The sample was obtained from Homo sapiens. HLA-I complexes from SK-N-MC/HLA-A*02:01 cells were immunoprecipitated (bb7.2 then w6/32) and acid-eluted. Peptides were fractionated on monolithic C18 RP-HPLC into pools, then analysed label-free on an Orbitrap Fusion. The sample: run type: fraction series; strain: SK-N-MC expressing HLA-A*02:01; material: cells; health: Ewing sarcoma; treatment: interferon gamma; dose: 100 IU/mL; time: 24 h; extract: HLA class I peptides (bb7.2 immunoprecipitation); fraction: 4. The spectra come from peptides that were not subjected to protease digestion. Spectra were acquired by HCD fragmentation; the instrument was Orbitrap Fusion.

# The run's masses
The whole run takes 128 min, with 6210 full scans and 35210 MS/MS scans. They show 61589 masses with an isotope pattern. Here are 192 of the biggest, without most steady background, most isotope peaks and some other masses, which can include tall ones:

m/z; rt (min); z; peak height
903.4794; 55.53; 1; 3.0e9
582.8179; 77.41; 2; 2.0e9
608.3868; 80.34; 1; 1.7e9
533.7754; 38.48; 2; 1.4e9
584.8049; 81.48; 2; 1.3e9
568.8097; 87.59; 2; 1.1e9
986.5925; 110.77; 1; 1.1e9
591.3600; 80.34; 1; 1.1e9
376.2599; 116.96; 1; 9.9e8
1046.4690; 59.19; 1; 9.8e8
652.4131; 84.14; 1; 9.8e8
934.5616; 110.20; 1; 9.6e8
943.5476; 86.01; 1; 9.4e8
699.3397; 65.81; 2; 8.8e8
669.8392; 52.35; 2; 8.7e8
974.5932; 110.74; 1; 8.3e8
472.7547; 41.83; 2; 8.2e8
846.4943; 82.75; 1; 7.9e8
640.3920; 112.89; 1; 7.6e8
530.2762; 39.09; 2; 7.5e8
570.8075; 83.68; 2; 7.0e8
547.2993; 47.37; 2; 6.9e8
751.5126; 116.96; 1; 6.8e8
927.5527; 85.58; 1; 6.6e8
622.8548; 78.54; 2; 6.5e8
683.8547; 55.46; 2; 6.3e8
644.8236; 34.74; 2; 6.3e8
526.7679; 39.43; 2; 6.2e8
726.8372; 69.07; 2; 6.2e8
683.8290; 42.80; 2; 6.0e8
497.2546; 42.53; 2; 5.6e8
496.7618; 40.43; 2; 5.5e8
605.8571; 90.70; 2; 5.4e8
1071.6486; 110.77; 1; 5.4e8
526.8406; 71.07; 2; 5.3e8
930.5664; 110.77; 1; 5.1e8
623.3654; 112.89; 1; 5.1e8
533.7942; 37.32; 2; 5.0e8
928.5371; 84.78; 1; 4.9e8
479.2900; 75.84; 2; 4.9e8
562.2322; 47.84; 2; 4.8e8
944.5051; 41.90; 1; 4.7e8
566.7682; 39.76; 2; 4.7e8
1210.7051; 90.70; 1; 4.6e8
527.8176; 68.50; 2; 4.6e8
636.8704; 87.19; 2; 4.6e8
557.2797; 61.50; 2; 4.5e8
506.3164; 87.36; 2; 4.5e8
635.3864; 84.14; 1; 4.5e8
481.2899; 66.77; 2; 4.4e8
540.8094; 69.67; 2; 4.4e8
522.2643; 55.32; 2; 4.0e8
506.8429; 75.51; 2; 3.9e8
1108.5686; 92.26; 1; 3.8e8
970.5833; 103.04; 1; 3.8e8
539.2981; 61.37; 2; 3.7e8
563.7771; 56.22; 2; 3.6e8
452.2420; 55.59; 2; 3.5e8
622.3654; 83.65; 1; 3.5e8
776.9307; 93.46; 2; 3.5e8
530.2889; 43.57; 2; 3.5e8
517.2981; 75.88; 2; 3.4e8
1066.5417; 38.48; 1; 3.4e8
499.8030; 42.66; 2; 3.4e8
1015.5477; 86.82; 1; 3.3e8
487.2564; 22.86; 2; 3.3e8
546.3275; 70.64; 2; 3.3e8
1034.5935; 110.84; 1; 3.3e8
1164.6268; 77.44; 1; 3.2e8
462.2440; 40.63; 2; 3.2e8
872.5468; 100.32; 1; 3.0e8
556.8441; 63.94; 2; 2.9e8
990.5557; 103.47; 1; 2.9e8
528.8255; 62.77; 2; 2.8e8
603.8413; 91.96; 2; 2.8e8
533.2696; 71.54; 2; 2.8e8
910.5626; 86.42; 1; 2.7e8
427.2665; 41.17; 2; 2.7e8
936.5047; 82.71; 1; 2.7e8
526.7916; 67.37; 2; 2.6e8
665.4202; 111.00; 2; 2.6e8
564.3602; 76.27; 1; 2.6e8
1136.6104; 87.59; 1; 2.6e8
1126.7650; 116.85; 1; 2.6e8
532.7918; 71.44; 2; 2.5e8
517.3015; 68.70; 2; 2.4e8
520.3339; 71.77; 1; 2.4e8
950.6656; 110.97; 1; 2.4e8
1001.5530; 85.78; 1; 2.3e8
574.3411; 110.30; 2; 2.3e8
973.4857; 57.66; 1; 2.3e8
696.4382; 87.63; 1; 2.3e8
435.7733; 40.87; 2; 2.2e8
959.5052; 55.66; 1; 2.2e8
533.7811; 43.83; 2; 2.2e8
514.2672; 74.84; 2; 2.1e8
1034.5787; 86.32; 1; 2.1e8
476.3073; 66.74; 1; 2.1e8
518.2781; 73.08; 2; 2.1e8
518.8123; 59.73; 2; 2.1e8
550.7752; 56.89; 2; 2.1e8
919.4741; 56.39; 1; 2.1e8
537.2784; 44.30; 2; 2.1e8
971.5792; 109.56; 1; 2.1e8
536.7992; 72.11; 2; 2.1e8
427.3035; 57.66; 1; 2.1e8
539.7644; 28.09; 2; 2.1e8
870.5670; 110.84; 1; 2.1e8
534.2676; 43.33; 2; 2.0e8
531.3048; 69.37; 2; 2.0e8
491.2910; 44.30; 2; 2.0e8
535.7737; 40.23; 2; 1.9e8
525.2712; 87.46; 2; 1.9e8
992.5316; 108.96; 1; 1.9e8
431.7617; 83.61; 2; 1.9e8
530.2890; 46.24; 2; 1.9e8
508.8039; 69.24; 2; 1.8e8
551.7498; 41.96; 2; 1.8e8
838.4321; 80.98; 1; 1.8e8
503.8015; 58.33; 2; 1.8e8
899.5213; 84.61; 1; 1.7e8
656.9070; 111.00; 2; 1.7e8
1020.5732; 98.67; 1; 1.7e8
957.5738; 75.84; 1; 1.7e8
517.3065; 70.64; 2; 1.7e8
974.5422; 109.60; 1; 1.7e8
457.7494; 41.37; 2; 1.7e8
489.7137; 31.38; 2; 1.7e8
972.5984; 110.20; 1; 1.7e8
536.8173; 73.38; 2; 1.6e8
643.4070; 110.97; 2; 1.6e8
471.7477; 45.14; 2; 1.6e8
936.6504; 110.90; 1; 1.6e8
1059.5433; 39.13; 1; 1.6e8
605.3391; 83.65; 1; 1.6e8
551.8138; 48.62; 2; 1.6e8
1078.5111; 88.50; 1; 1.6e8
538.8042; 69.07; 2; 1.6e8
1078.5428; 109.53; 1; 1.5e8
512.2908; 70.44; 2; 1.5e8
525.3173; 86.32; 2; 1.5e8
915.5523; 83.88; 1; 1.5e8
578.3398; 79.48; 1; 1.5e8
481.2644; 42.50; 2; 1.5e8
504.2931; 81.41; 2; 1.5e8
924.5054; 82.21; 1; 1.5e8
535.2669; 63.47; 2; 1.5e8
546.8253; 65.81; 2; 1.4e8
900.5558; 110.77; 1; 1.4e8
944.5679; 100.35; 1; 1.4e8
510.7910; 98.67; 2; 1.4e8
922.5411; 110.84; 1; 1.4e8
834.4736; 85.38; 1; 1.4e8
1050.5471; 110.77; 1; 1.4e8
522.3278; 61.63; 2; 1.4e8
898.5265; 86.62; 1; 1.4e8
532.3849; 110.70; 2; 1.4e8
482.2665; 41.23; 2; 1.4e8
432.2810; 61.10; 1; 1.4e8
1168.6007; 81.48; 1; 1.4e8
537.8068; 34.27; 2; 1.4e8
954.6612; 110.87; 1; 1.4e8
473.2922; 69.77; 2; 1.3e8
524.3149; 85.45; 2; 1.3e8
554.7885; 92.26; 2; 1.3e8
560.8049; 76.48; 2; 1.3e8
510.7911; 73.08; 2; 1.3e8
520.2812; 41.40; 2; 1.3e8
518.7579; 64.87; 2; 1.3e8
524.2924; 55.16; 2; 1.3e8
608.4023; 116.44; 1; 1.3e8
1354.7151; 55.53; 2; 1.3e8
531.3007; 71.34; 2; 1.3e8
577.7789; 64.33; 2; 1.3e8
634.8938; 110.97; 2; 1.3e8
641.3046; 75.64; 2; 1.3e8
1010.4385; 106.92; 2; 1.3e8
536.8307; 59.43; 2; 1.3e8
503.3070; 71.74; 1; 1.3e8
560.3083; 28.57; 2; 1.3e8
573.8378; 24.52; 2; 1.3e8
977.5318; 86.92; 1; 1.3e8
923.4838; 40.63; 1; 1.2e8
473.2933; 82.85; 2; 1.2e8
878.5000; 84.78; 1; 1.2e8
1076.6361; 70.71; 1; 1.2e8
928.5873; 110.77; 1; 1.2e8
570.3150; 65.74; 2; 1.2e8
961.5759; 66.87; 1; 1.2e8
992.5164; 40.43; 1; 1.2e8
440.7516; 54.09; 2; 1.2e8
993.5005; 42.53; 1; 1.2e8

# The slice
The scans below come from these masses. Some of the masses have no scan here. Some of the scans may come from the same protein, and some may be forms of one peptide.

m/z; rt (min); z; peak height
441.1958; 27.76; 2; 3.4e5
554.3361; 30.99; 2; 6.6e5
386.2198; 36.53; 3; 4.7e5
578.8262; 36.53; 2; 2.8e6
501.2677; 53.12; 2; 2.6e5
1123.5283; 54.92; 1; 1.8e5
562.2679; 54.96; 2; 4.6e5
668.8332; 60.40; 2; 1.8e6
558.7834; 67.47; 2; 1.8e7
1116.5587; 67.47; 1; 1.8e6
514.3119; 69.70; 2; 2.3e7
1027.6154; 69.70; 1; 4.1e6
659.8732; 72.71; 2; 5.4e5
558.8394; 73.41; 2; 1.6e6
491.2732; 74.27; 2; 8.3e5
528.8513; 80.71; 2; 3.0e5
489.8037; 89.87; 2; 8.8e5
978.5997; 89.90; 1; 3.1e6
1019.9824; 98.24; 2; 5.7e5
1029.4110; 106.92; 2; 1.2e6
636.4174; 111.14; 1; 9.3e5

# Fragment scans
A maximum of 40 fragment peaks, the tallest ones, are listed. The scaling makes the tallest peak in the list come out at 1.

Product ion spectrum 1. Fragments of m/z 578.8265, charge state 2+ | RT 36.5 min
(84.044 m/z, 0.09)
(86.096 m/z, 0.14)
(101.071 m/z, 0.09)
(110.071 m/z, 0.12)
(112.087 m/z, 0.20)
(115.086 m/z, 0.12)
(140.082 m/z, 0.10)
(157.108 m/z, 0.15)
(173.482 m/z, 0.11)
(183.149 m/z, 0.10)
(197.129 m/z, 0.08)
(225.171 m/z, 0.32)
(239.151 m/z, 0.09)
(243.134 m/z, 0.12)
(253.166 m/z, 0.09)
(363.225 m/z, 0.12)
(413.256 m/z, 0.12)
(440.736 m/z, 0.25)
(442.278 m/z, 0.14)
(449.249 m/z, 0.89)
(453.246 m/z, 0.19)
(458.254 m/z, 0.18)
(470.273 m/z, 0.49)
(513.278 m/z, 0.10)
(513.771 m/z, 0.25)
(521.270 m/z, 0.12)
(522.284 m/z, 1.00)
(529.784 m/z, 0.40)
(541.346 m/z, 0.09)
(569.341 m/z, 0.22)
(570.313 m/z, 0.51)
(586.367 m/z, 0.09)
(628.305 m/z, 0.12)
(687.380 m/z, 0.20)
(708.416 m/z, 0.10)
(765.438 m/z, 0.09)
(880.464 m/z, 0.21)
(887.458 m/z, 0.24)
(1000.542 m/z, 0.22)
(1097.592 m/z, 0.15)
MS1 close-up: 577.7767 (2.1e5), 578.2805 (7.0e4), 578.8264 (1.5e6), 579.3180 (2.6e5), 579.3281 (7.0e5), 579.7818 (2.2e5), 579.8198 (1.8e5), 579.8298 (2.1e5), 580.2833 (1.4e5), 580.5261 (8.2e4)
Labelled peaks: 449.25 [b8++]; 570.31 [prec-NH3++]; 470.27 [b4]; 440.74 [b8-NH3++]; 887.46 [y8]; 569.34 [b5]; 1000.54 [y9]; 880.46 [b8-NH3]; 112.09 [imm(R-NH3)]; 687.38 [y6]; 453.25 [b4-NH3]; 442.28 [a4]; 86.10 [imm(L/I)]; 243.13 [y2-NH3]; 363.23 [b6++]; 513.28 [b9++]; 708.42 [b6-NH3]; 253.17 [b2-NH3]; 765.44 [b7-NH3]; 101.07 [imm(Q)]; 84.04 [imm(E-H2O)]; 541.35 [a5]
Best match: RLAEVRGDQL [99%]

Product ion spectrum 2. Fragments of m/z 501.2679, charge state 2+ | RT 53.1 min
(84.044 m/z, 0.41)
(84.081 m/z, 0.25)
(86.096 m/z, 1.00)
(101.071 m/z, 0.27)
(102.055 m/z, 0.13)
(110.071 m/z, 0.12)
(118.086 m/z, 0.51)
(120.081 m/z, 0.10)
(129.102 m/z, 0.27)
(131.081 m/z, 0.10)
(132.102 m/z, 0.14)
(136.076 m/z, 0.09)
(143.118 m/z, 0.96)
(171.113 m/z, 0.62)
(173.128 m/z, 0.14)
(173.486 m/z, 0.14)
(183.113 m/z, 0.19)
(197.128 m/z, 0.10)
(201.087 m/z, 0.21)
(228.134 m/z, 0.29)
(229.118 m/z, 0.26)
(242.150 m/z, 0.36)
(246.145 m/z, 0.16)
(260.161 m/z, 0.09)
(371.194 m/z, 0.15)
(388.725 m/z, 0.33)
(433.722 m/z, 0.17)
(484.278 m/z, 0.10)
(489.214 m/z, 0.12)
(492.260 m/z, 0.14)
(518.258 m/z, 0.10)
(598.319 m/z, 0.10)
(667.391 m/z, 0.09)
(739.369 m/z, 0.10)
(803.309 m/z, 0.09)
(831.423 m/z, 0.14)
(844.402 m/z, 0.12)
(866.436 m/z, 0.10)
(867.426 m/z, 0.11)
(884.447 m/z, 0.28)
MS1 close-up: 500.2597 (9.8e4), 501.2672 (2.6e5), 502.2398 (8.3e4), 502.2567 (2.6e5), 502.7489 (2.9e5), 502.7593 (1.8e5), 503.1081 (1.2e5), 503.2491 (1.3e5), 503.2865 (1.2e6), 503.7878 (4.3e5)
Labelled peaks: 86.10 [imm(L/I)]; 143.12 [a2]; 171.11 [b2]; 118.09 [y1]; 84.04 [imm(E-H2O)]; 242.15 [b3]; 228.13 [y2-H2O]; 884.45 [b9]; 101.07 [imm(Q)]; 229.12 [y2-NH3]; 201.09 [internal AE]; 246.15 [y2]; 371.19 [b4]; 831.42 [y8]; 492.26 [prec-H2O++]; 102.06 [imm(E)]; 867.43 [b9-NH3]; 518.26 [y5]; 598.32 [b6]; 484.28 [b5]; 866.44 [b9-H2O]; 739.37 [b8-NH3]
Best match: AVAELNGTQV [99%]

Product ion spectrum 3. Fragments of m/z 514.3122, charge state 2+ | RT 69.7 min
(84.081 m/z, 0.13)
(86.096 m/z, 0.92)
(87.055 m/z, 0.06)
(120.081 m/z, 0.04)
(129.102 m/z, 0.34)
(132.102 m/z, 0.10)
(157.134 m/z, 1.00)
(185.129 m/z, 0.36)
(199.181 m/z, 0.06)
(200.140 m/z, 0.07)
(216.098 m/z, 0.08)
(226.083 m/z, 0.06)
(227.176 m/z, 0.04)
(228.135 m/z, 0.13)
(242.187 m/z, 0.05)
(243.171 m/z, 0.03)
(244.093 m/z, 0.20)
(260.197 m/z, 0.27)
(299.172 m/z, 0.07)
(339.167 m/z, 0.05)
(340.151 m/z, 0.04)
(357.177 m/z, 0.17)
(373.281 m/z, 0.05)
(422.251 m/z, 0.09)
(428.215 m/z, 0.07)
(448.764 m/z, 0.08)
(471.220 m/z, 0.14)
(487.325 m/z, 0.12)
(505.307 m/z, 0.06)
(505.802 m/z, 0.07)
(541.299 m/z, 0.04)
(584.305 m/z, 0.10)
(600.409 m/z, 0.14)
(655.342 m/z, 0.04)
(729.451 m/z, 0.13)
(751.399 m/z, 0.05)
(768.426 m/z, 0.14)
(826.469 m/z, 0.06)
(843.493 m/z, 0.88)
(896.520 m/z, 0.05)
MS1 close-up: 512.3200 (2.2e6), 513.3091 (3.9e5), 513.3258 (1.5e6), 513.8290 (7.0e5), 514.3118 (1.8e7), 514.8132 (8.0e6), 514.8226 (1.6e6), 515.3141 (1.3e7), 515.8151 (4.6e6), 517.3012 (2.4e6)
Labelled peaks: 157.13 [a2]; 86.10 [imm(L/I)]; 843.49 [y7]; 185.13 [b2]; 260.20 [y2]; 244.09 [internal NE]; 357.18 [internal INE]; 471.22 [internal NELN]; 768.43 [b7]; 600.41 [y5]; 729.45 [y6]; 84.08 [imm(K-NH3)]; 228.14 [internal IN]; 487.33 [y4]; 132.10 [y1]; 422.25 [y7++]; 448.76 [b8++]; 216.10 [internal NE-CO]; 200.14 [internal IN-CO]; 505.80 [prec-NH3++]; 299.17 [b3]; 428.22 [b4]; 505.31 [prec-H2O++]; 226.08 [internal NE-H2O]; 87.06 [imm(N)]; 826.47 [y7-NH3]; 751.40 [b7-NH3]; 373.28 [y3]; 896.52 [b8]; 339.17 [internal INE-H2O]; 242.19 [y2-H2O]; 541.30 [b5]; 655.34 [b6]; 243.17 [y2-NH3]
Best match: AINELNIKL [99%]

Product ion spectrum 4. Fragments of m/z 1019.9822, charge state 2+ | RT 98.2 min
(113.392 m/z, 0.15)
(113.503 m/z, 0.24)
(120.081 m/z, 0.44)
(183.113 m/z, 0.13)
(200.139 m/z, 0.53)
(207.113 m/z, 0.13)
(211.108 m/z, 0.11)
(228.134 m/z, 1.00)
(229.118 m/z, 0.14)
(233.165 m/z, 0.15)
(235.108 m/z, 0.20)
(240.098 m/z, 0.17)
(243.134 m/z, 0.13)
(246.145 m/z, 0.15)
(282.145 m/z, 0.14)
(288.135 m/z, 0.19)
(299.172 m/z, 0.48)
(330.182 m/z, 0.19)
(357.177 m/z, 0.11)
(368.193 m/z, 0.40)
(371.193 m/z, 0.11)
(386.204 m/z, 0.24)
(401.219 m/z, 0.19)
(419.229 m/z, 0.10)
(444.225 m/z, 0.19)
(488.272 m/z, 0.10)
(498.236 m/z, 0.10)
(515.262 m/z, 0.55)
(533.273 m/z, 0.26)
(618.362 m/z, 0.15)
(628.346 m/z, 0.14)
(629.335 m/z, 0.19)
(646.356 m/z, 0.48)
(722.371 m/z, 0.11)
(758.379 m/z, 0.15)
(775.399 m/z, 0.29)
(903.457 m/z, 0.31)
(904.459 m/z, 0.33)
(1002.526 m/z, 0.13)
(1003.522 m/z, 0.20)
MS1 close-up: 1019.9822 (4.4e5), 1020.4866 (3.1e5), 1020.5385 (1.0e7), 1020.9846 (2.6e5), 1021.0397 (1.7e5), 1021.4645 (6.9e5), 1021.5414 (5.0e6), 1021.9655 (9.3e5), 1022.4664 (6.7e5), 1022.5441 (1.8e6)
Labelled peaks: nothing assigned
Best match: not identified

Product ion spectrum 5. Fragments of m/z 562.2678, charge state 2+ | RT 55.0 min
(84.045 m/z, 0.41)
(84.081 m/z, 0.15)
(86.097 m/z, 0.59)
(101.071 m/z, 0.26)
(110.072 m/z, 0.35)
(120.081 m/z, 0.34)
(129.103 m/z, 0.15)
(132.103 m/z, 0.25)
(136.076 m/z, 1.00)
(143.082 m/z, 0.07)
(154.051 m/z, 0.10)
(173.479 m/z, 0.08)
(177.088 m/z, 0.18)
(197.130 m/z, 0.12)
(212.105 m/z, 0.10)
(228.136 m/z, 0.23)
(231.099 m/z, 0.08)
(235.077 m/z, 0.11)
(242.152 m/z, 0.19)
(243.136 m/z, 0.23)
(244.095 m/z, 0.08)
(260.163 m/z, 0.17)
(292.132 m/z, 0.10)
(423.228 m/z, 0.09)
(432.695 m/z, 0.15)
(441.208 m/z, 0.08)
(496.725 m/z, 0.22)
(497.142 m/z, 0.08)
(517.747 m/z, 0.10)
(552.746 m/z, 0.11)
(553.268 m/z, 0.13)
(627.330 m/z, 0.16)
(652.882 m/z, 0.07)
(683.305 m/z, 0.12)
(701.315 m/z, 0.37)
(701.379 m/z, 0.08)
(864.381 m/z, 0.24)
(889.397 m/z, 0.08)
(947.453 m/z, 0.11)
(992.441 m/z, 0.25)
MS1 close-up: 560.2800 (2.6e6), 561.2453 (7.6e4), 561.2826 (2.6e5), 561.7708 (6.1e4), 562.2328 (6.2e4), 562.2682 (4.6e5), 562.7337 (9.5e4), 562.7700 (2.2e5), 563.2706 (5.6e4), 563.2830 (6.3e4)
Labelled peaks: 136.08 [imm(Y)]; 86.10 [imm(L/I)]; 84.05 [imm(E-H2O)]; 701.32 [b6]; 101.07 [imm(Q)]; 132.10 [y1]; 992.44 [b8]; 864.38 [b7]; 228.14 [b2]; 243.14 [y2-NH3]; 242.15 [y2-H2O]; 260.16 [y2]; 553.27 [prec-H2O++]; 683.31 [b6-H2O]; 292.13 [internal QY]; 423.23 [y3]; 244.10 [internal DQ]; 231.10 [internal TE]
Best match: VQTEDQYQL [99%]

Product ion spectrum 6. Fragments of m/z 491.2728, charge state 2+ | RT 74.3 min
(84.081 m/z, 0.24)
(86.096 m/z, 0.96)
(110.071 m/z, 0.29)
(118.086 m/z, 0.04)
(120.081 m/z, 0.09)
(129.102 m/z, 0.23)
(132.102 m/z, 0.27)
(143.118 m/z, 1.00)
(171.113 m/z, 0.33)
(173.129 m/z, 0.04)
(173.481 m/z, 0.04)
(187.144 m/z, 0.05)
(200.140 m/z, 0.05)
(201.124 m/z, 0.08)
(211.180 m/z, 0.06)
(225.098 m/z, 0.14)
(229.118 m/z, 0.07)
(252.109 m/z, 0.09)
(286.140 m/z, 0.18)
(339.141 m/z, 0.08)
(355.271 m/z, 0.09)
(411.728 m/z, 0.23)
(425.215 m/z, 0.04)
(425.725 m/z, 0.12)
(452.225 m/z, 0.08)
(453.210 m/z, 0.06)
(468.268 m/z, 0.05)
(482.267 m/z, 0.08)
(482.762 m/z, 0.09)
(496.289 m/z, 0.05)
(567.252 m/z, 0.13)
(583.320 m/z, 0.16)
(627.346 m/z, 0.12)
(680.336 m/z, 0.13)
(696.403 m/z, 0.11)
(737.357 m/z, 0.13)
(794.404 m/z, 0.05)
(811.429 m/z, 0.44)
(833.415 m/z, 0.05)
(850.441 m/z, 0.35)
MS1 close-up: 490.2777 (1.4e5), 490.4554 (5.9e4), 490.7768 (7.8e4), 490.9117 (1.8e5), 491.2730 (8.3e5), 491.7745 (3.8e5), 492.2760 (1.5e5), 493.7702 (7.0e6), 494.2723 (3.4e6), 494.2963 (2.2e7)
Labelled peaks: 143.12 [a2]; 86.10 [imm(L/I)]; 811.43 [y7]; 850.44 [b8]; 171.11 [b2]; 110.07 [imm(H)]; 132.10 [y1]; 286.14 [b3]; 583.32 [y5]; 225.10 [internal SH]; 737.36 [b7]; 425.73 [b8++]; 696.40 [y6]; 482.76 [prec-NH3++]; 252.11 [internal HN]; 482.27 [prec-H2O++]; 339.14 [internal SHN]; 452.23 [internal LSHN]; 201.12 [internal LS]; 229.12 [internal LD]; 453.21 [internal DLSH]; 496.29 [y4]; 794.40 [y7-NH3]; 833.42 [b8-NH3]; 173.13 [internal LS-CO]
Best match: GLDLSHNLL [99%]

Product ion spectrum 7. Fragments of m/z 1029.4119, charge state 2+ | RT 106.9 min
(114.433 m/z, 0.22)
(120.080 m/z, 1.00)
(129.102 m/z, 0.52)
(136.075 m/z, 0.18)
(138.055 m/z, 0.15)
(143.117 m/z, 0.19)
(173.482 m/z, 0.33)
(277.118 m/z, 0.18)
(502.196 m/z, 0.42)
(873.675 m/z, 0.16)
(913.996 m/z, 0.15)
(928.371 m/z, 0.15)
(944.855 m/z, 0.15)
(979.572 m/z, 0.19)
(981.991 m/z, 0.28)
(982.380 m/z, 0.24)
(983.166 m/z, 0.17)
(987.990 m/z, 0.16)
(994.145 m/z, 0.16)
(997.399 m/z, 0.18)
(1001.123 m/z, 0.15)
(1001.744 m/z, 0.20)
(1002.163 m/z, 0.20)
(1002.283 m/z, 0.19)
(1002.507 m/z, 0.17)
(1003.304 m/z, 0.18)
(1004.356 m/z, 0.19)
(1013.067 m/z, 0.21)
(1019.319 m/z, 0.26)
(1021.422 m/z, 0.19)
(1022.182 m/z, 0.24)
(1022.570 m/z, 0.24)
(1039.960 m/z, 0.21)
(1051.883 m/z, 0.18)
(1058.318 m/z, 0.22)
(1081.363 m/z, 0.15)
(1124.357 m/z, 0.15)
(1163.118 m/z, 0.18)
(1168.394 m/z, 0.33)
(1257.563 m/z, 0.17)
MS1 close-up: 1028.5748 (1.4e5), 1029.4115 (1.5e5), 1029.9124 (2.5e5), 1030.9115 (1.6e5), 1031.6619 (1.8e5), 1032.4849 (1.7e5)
Labelled peaks: nothing assigned
Best match: unknown

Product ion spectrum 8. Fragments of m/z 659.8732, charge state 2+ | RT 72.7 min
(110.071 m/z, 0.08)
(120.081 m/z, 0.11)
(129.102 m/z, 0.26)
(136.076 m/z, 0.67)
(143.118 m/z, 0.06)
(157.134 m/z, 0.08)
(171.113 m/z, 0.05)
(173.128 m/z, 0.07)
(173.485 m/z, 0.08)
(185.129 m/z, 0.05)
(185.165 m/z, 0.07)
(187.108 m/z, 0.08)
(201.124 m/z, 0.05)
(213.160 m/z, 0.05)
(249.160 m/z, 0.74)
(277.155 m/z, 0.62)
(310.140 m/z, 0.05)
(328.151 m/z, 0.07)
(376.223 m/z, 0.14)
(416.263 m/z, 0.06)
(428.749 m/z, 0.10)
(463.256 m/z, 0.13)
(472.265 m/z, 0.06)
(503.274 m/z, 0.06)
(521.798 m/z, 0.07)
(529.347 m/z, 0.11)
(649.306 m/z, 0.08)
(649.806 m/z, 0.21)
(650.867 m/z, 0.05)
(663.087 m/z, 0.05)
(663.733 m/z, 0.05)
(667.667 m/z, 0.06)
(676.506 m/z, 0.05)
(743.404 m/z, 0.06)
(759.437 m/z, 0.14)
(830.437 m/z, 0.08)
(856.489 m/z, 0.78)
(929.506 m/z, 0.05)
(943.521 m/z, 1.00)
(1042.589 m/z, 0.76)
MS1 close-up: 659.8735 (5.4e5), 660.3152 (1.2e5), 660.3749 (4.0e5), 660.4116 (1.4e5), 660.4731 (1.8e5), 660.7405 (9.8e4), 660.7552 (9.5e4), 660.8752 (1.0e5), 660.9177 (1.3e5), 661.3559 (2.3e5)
Labelled peaks: 943.52 [y8]; 856.49 [y7]; 1042.59 [y9]; 249.16 [a2]; 136.08 [imm(Y)]; 277.16 [b2]; 376.22 [b3]; 759.44 [y6]; 463.26 [b4]; 529.35 [y4]; 428.75 [y7++]; 187.11 [internal VS]; 328.15 [internal PTE]; 521.80 [y9++]; 185.17 [internal LV-CO]; 416.26 [y3]; 472.27 [y8++]; 310.14 [internal PTE-H2O]; 213.16 [internal LV]; 650.87 [prec-H2O++]
Best match: YLVSPTEIQRL [99%]

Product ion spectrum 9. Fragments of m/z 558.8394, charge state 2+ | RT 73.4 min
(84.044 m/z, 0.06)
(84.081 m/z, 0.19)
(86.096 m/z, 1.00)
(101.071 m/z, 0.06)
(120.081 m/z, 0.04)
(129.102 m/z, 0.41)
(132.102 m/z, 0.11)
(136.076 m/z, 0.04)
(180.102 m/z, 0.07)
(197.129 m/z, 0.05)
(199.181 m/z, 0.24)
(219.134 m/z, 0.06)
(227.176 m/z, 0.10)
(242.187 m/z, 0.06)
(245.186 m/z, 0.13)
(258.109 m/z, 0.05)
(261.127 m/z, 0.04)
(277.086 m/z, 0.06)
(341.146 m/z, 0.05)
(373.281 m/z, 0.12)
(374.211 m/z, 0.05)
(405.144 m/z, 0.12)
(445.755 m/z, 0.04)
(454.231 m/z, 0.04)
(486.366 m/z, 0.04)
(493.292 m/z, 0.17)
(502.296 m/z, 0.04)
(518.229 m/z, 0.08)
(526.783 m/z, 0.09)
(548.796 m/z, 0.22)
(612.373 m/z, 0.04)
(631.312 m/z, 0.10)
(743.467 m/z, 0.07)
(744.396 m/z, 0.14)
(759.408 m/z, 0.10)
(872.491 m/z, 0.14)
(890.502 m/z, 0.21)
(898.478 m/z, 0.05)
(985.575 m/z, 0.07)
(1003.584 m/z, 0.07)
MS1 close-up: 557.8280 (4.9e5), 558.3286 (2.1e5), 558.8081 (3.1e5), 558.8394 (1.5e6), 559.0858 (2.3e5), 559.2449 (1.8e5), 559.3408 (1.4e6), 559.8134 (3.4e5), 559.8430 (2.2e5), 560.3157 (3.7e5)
Labelled peaks: 86.10 [imm(L/I)]; 199.18 [a2]; 890.50 [y7]; 84.08 [imm(K-NH3)]; 493.29 [b8++]; 872.49 [b7]; 744.40 [b6]; 245.19 [y2]; 373.28 [y3]; 405.14 [internal M[Oxidation]EQ]; 132.10 [y1]; 227.18 [b2]; 631.31 [b5]; 518.23 [internal LM[Oxidation]EQ]; 743.47 [y6]; 1003.58 [y8]; 985.58 [b8]; 84.04 [imm(E-H2O)]; 101.07 [imm(Q)]; 277.09 [internal M[Oxidation]E]; 242.19 [internal IK]; 374.21 [b3]; 258.11 [internal EQ]; 261.13 [internal LM[Oxidation]]; 486.37 [y4]; 445.76 [y7++]; 502.30 [y8++]
Best match: ILM[Oxidation]EQIKLL [99%]

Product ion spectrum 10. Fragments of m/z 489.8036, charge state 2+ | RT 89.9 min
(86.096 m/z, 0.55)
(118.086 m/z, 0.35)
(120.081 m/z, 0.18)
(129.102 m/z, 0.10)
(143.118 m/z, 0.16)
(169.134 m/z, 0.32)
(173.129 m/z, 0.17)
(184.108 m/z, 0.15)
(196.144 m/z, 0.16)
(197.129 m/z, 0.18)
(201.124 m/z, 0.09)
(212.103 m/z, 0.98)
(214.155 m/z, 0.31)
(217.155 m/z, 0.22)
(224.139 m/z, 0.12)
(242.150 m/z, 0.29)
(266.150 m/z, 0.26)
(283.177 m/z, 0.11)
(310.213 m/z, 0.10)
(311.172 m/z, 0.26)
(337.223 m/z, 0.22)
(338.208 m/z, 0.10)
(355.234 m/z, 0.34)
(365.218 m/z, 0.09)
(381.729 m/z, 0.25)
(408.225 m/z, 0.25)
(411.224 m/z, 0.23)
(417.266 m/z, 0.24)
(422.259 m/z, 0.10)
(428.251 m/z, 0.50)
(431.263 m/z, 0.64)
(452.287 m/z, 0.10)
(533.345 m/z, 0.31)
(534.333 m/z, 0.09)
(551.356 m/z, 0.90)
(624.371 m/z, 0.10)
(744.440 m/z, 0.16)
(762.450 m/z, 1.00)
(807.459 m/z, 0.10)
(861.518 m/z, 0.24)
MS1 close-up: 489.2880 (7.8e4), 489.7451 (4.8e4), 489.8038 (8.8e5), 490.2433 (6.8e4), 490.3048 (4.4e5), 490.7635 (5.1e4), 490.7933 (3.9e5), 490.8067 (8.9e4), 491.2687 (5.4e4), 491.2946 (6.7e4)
Labelled peaks: 762.45 [b7]; 212.10 [internal PN]; 551.36 [b5]; 86.10 [imm(L/I)]; 428.25 [y4]; 118.09 [y1]; 355.23 [b3]; 169.13 [internal PV-CO]; 214.16 [a2]; 533.35 [b5-H2O]; 242.15 [b2]; 311.17 [internal VPN]; 408.23 [internal PVPN]; 861.52 [b8]; 411.22 [y4-NH3]; 337.22 [b3-H2O]; 217.16 [y2]; 197.13 [internal PV]; 744.44 [b7-H2O]; 184.11 [internal PN-CO]; 224.14 [b2-H2O]; 310.21 [internal LPV]; 624.37 [y6]; 338.21 [b3-NH3]; 452.29 [b4]; 534.33 [b5-NH3]
Best match: QILPVPNVV [99%]

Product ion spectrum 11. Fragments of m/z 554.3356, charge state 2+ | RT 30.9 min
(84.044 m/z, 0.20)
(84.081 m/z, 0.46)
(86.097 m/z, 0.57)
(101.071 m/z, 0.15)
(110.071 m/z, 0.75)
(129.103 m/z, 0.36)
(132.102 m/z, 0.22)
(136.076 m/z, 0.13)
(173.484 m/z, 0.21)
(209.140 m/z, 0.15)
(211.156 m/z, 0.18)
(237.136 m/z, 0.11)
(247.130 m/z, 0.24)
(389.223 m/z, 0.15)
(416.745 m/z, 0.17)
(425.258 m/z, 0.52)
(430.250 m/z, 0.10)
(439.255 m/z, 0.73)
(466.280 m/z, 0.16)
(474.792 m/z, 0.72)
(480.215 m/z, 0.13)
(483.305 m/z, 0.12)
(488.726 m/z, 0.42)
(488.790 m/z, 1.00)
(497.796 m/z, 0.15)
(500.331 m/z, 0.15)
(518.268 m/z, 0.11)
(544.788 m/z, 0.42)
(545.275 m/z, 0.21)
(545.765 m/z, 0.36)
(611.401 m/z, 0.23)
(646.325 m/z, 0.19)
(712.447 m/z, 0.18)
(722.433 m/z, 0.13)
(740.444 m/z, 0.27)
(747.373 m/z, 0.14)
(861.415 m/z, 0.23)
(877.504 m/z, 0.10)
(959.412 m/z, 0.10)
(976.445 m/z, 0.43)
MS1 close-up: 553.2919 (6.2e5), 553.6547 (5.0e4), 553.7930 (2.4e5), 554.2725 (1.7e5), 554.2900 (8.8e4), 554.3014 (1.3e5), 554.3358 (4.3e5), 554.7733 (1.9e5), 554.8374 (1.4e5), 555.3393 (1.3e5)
Labelled peaks: 488.79 [b8++]; 110.07 [imm(H)]; 439.26 [b7++]; 86.10 [imm(L/I)]; 84.08 [imm(K-NH3)]; 740.44 [b6]; 611.40 [b5]; 132.10 [y1]; 84.04 [imm(E-H2O)]; 712.45 [a6]; 466.28 [b4-NH3]; 722.43 [b6-H2O]; 483.31 [b4]; 430.25 [b7-H2O++]; 877.50 [b7]
Best match: RVINKEHVL [99%]

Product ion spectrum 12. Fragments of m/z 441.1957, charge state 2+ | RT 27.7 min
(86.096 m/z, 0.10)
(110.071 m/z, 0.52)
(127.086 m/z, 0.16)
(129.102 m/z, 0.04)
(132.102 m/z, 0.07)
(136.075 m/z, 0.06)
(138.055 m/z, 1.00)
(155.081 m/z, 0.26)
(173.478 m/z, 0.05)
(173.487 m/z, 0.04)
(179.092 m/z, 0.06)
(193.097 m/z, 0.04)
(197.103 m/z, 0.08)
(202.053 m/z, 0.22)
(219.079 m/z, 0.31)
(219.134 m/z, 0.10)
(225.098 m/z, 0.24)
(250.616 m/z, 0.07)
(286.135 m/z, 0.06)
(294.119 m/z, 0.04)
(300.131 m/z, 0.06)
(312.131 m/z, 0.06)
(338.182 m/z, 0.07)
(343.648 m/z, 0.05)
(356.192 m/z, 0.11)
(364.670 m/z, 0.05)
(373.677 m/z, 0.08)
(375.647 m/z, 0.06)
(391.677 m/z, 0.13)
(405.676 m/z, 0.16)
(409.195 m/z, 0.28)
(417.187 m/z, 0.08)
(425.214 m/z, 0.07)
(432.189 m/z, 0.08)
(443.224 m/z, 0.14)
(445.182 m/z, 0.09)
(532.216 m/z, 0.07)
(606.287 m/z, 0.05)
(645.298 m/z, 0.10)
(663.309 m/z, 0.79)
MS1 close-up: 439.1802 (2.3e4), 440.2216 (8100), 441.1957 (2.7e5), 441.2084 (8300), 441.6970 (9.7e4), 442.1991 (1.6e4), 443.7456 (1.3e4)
Labelled peaks: 663.31 [y6]; 110.07 [imm(H)]; 219.08 [b2]; 409.20 [prec-CH4SO++]; 155.08 [b2-CH4SO]; 225.10 [internal SH]; 405.68 [y7++]; 443.22 [y4]; 356.19 [y3]; 645.30 [y6-H2O]; 219.13 [y2]; 86.10 [imm(L/I)]; 445.18 [internal GYSH]; 197.10 [internal SH-CO]; 373.68 [y7-CH4SO++]; 432.19 [prec-H2O++]; 338.18 [y3-H2O]; 132.10 [y1]; 425.21 [y4-H2O]; 375.65 [b7++]; 312.13 [internal SHS]; 136.08 [imm(Y)]; 606.29 [y5]; 294.12 [internal SHS-H2O]
Best match: AM[Oxidation]GYSHSL [99%]

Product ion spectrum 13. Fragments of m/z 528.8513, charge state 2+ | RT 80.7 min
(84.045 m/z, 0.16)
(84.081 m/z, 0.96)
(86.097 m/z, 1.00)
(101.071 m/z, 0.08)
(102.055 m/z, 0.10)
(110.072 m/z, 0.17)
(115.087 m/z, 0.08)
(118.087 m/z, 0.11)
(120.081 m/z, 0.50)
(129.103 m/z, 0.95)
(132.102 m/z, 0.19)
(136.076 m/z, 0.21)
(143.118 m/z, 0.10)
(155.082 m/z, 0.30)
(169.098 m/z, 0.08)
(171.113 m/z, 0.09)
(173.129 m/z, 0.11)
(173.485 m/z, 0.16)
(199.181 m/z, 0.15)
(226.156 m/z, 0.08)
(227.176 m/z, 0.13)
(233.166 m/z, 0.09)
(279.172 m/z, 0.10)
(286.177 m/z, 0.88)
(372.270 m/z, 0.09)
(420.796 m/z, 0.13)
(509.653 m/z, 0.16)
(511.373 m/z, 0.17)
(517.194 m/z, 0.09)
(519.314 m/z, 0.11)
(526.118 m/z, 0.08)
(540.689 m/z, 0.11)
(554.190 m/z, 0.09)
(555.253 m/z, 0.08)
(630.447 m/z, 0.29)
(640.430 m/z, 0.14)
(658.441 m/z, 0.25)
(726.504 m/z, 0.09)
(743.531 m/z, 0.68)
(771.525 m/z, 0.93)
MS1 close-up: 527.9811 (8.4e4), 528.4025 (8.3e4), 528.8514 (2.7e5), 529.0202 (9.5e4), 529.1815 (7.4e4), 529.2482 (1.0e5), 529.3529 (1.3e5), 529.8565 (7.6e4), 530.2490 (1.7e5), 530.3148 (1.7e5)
Labelled peaks: 86.10 [imm(L/I)]; 84.08 [imm(K-NH3)]; 771.53 [b6]; 286.18 [y3]; 743.53 [a6]; 120.08 [imm(F)]; 630.45 [a5]; 658.44 [b5]; 132.10 [y1]; 511.37 [b4]; 640.43 [b5-H2O]; 171.11 [y2-H2O]
Best match: RLLKFIPGL [98%]

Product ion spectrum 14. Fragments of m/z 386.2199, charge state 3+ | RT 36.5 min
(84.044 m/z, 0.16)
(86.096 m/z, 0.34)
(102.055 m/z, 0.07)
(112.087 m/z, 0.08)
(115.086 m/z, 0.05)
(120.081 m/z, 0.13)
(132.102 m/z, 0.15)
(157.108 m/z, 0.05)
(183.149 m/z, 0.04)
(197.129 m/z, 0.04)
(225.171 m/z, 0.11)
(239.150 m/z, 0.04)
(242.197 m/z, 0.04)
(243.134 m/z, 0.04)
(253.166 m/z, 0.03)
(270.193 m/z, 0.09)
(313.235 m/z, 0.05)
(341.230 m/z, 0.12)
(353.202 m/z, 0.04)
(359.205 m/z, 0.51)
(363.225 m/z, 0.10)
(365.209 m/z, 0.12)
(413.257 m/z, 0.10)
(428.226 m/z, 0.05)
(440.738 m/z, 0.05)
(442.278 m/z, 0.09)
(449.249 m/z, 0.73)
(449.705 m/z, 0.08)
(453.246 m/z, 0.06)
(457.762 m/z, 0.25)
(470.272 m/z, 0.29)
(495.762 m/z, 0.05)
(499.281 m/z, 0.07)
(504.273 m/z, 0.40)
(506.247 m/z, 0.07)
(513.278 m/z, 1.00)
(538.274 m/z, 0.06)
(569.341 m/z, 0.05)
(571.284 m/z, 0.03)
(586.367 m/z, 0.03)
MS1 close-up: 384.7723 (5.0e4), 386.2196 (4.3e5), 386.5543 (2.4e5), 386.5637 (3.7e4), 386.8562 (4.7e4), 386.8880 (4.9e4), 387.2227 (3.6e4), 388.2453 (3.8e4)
The same neutral mass as scan 1, in a different charge state and at about the same time. Recurring here: scan 1's b4, b5, b6++, b8++ and b9++.
Labelled peaks: 513.28 [b9++]; 449.25 [b8++]; 504.27 [b9-H2O++]; 86.10 [imm(L/I)]; 470.27 [b4]; 84.04 [imm(E-H2O)]; 132.10 [y1]; 341.23 [b3]; 363.23 [b6++]; 270.19 [b2]; 442.28 [a4]; 112.09 [imm(R-NH3)]; 102.06 [imm(E)]; 453.25 [b4-NH3]; 569.34 [b5]; 440.74 [b8-NH3++]; 313.24 [a3]; 428.23 [internal VRGD]; 242.20 [a2]; 243.13 [y2-NH3]; 253.17 [b2-NH3]; 571.28 [y5-NH3]
Best match: RLAEVRGDQL [99%]

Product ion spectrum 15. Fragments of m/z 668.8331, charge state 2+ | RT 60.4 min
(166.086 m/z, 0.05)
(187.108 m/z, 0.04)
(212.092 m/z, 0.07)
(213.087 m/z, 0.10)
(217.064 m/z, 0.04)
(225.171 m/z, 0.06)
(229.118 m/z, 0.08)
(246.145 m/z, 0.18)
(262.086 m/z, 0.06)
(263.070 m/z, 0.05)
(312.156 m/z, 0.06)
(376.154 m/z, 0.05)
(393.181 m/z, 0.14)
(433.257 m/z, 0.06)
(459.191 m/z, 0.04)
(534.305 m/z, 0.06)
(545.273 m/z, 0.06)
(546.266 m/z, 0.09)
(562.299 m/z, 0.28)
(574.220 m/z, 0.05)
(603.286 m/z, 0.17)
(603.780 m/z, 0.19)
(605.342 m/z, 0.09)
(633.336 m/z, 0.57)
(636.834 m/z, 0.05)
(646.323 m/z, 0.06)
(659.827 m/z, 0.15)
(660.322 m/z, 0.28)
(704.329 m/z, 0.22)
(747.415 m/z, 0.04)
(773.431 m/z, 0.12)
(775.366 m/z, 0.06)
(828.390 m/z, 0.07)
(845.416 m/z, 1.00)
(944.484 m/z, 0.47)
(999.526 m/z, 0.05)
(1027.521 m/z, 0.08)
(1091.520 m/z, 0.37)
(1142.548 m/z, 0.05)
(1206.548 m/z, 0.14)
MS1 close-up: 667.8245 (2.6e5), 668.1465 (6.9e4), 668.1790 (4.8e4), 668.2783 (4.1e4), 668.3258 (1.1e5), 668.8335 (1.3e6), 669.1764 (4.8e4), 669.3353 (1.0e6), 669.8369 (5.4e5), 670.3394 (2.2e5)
Labelled peaks: 845.42 [b7]; 633.34 [b5]; 944.48 [b8]; 1091.52 [b9]; 660.32 [prec-NH3++]; 562.30 [b4]; 704.33 [y6]; 246.15 [y2]; 603.29 [b10++]; 659.83 [prec-H2O++]; 393.18 [y3]; 213.09 [internal PD]; 546.27 [b9++]; 605.34 [a5]; 229.12 [y2-NH3]; 1027.52 [b9-CH4SO]; 828.39 [b7-NH3]; 534.31 [a4]; 775.37 [y7]; 545.27 [b4-NH3]; 312.16 [internal PDV]; 262.09 [internal M[Oxidation]N]; 433.26 [b3]; 636.83 [prec-CH4SO++]; 376.15 [y3-NH3]; 459.19 [internal PDVM[Oxidation]]
Best match: RIYEAPDVM[Oxidation]NL [99%]

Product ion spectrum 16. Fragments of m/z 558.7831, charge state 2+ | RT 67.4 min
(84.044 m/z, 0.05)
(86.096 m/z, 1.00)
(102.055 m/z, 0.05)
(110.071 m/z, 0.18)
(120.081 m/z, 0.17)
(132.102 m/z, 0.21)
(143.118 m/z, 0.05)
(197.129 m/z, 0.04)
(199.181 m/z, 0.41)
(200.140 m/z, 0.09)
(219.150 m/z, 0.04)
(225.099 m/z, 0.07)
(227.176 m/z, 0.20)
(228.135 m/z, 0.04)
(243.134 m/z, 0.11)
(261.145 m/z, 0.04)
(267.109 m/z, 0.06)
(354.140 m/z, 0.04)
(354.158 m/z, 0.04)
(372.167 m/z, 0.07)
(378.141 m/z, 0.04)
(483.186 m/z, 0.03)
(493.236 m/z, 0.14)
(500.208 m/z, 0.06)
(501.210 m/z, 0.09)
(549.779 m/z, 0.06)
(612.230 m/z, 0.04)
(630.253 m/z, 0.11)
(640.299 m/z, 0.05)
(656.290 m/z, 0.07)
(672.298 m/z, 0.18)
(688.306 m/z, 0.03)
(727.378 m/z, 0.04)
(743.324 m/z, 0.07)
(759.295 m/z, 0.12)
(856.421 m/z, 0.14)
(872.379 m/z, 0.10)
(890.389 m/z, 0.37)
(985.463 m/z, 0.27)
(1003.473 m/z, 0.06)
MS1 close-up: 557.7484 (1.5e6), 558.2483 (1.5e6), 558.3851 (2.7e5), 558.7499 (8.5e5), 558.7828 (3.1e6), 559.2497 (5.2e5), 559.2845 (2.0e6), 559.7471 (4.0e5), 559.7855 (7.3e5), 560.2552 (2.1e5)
Labelled peaks: 86.10 [imm(L/I)]; 199.18 [a2]; 890.39 [y7]; 985.46 [b8]; 132.10 [y1]; 227.18 [b2]; 110.07 [imm(H)]; 120.08 [imm(F)]; 856.42 [b7]; 493.24 [b8++]; 243.13 [y2-H2O]; 872.38 [y7-H2O]; 501.21 [internal FSHE]; 372.17 [y6++]; 225.10 [internal SH]; 743.32 [y6]; 656.29 [y5]; 549.78 [prec-H2O++]; 1003.47 [y8]; 267.11 [internal HE]; 102.06 [imm(E)]; 84.04 [imm(E-H2O)]; 261.15 [y2]; 354.14 [internal SHE]; 727.38 [b6]; 483.19 [internal SHEE]
Best match: LLFSHEEEL [99%]

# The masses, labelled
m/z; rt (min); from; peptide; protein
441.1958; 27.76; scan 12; AM[Oxidation]GYSHSL; RCC2
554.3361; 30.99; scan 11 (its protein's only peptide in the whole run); RVINKEHVL; CENPW (rests on one peptide)
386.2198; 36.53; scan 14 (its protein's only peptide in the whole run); RLAEVRGDQL; LRFN1 (rests on one peptide)
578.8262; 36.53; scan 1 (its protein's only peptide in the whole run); RLAEVRGDQL; LRFN1 (rests on one peptide)
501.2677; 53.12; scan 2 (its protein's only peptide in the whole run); AVAELNGTQV; NELFE (rests on one peptide)
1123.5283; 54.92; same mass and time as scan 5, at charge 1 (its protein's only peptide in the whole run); VQTEDQYQL; PTPRF (rests on one peptide)
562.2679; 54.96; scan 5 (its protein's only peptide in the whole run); VQTEDQYQL; PTPRF (rests on one peptide)
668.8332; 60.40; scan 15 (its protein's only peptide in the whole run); RIYEAPDVM[Oxidation]NL; SEH1L (rests on one peptide)
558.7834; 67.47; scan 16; LLFSHEEEL; AKAP9
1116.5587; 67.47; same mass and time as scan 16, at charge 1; LLFSHEEEL; AKAP9
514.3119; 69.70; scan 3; AINELNIKL; AKAP9
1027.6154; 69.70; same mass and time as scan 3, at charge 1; AINELNIKL; AKAP9
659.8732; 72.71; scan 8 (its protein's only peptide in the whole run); YLVSPTEIQRL; STXBP5 (or a close relative) (rests on one peptide)
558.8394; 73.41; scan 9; ILM[Oxidation]EQIKLL; GCC2
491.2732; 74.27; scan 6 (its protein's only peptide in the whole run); GLDLSHNLL; TSKU (rests on one peptide)
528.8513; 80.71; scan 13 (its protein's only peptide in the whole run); RLLKFIPGL; TAMALIN (rests on one peptide)
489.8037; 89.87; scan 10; QILPVPNVV; RCC2
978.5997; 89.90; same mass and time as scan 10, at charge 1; QILPVPNVV; RCC2
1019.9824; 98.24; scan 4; no label; -
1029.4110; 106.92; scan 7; no label; -
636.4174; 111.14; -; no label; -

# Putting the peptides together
- Scans 3 and 16: 2 peptides of A-kinase anchor protein 9 (AKAP9, Q99996). These scans cover residues 494-502 and 629-637 of its 3907 residues.
- Scans 10 and 12: 2 peptides of Protein RCC2 (RCC2, Q9P258). These scans cover residues 323-331 and 490-497 of its 522 residues.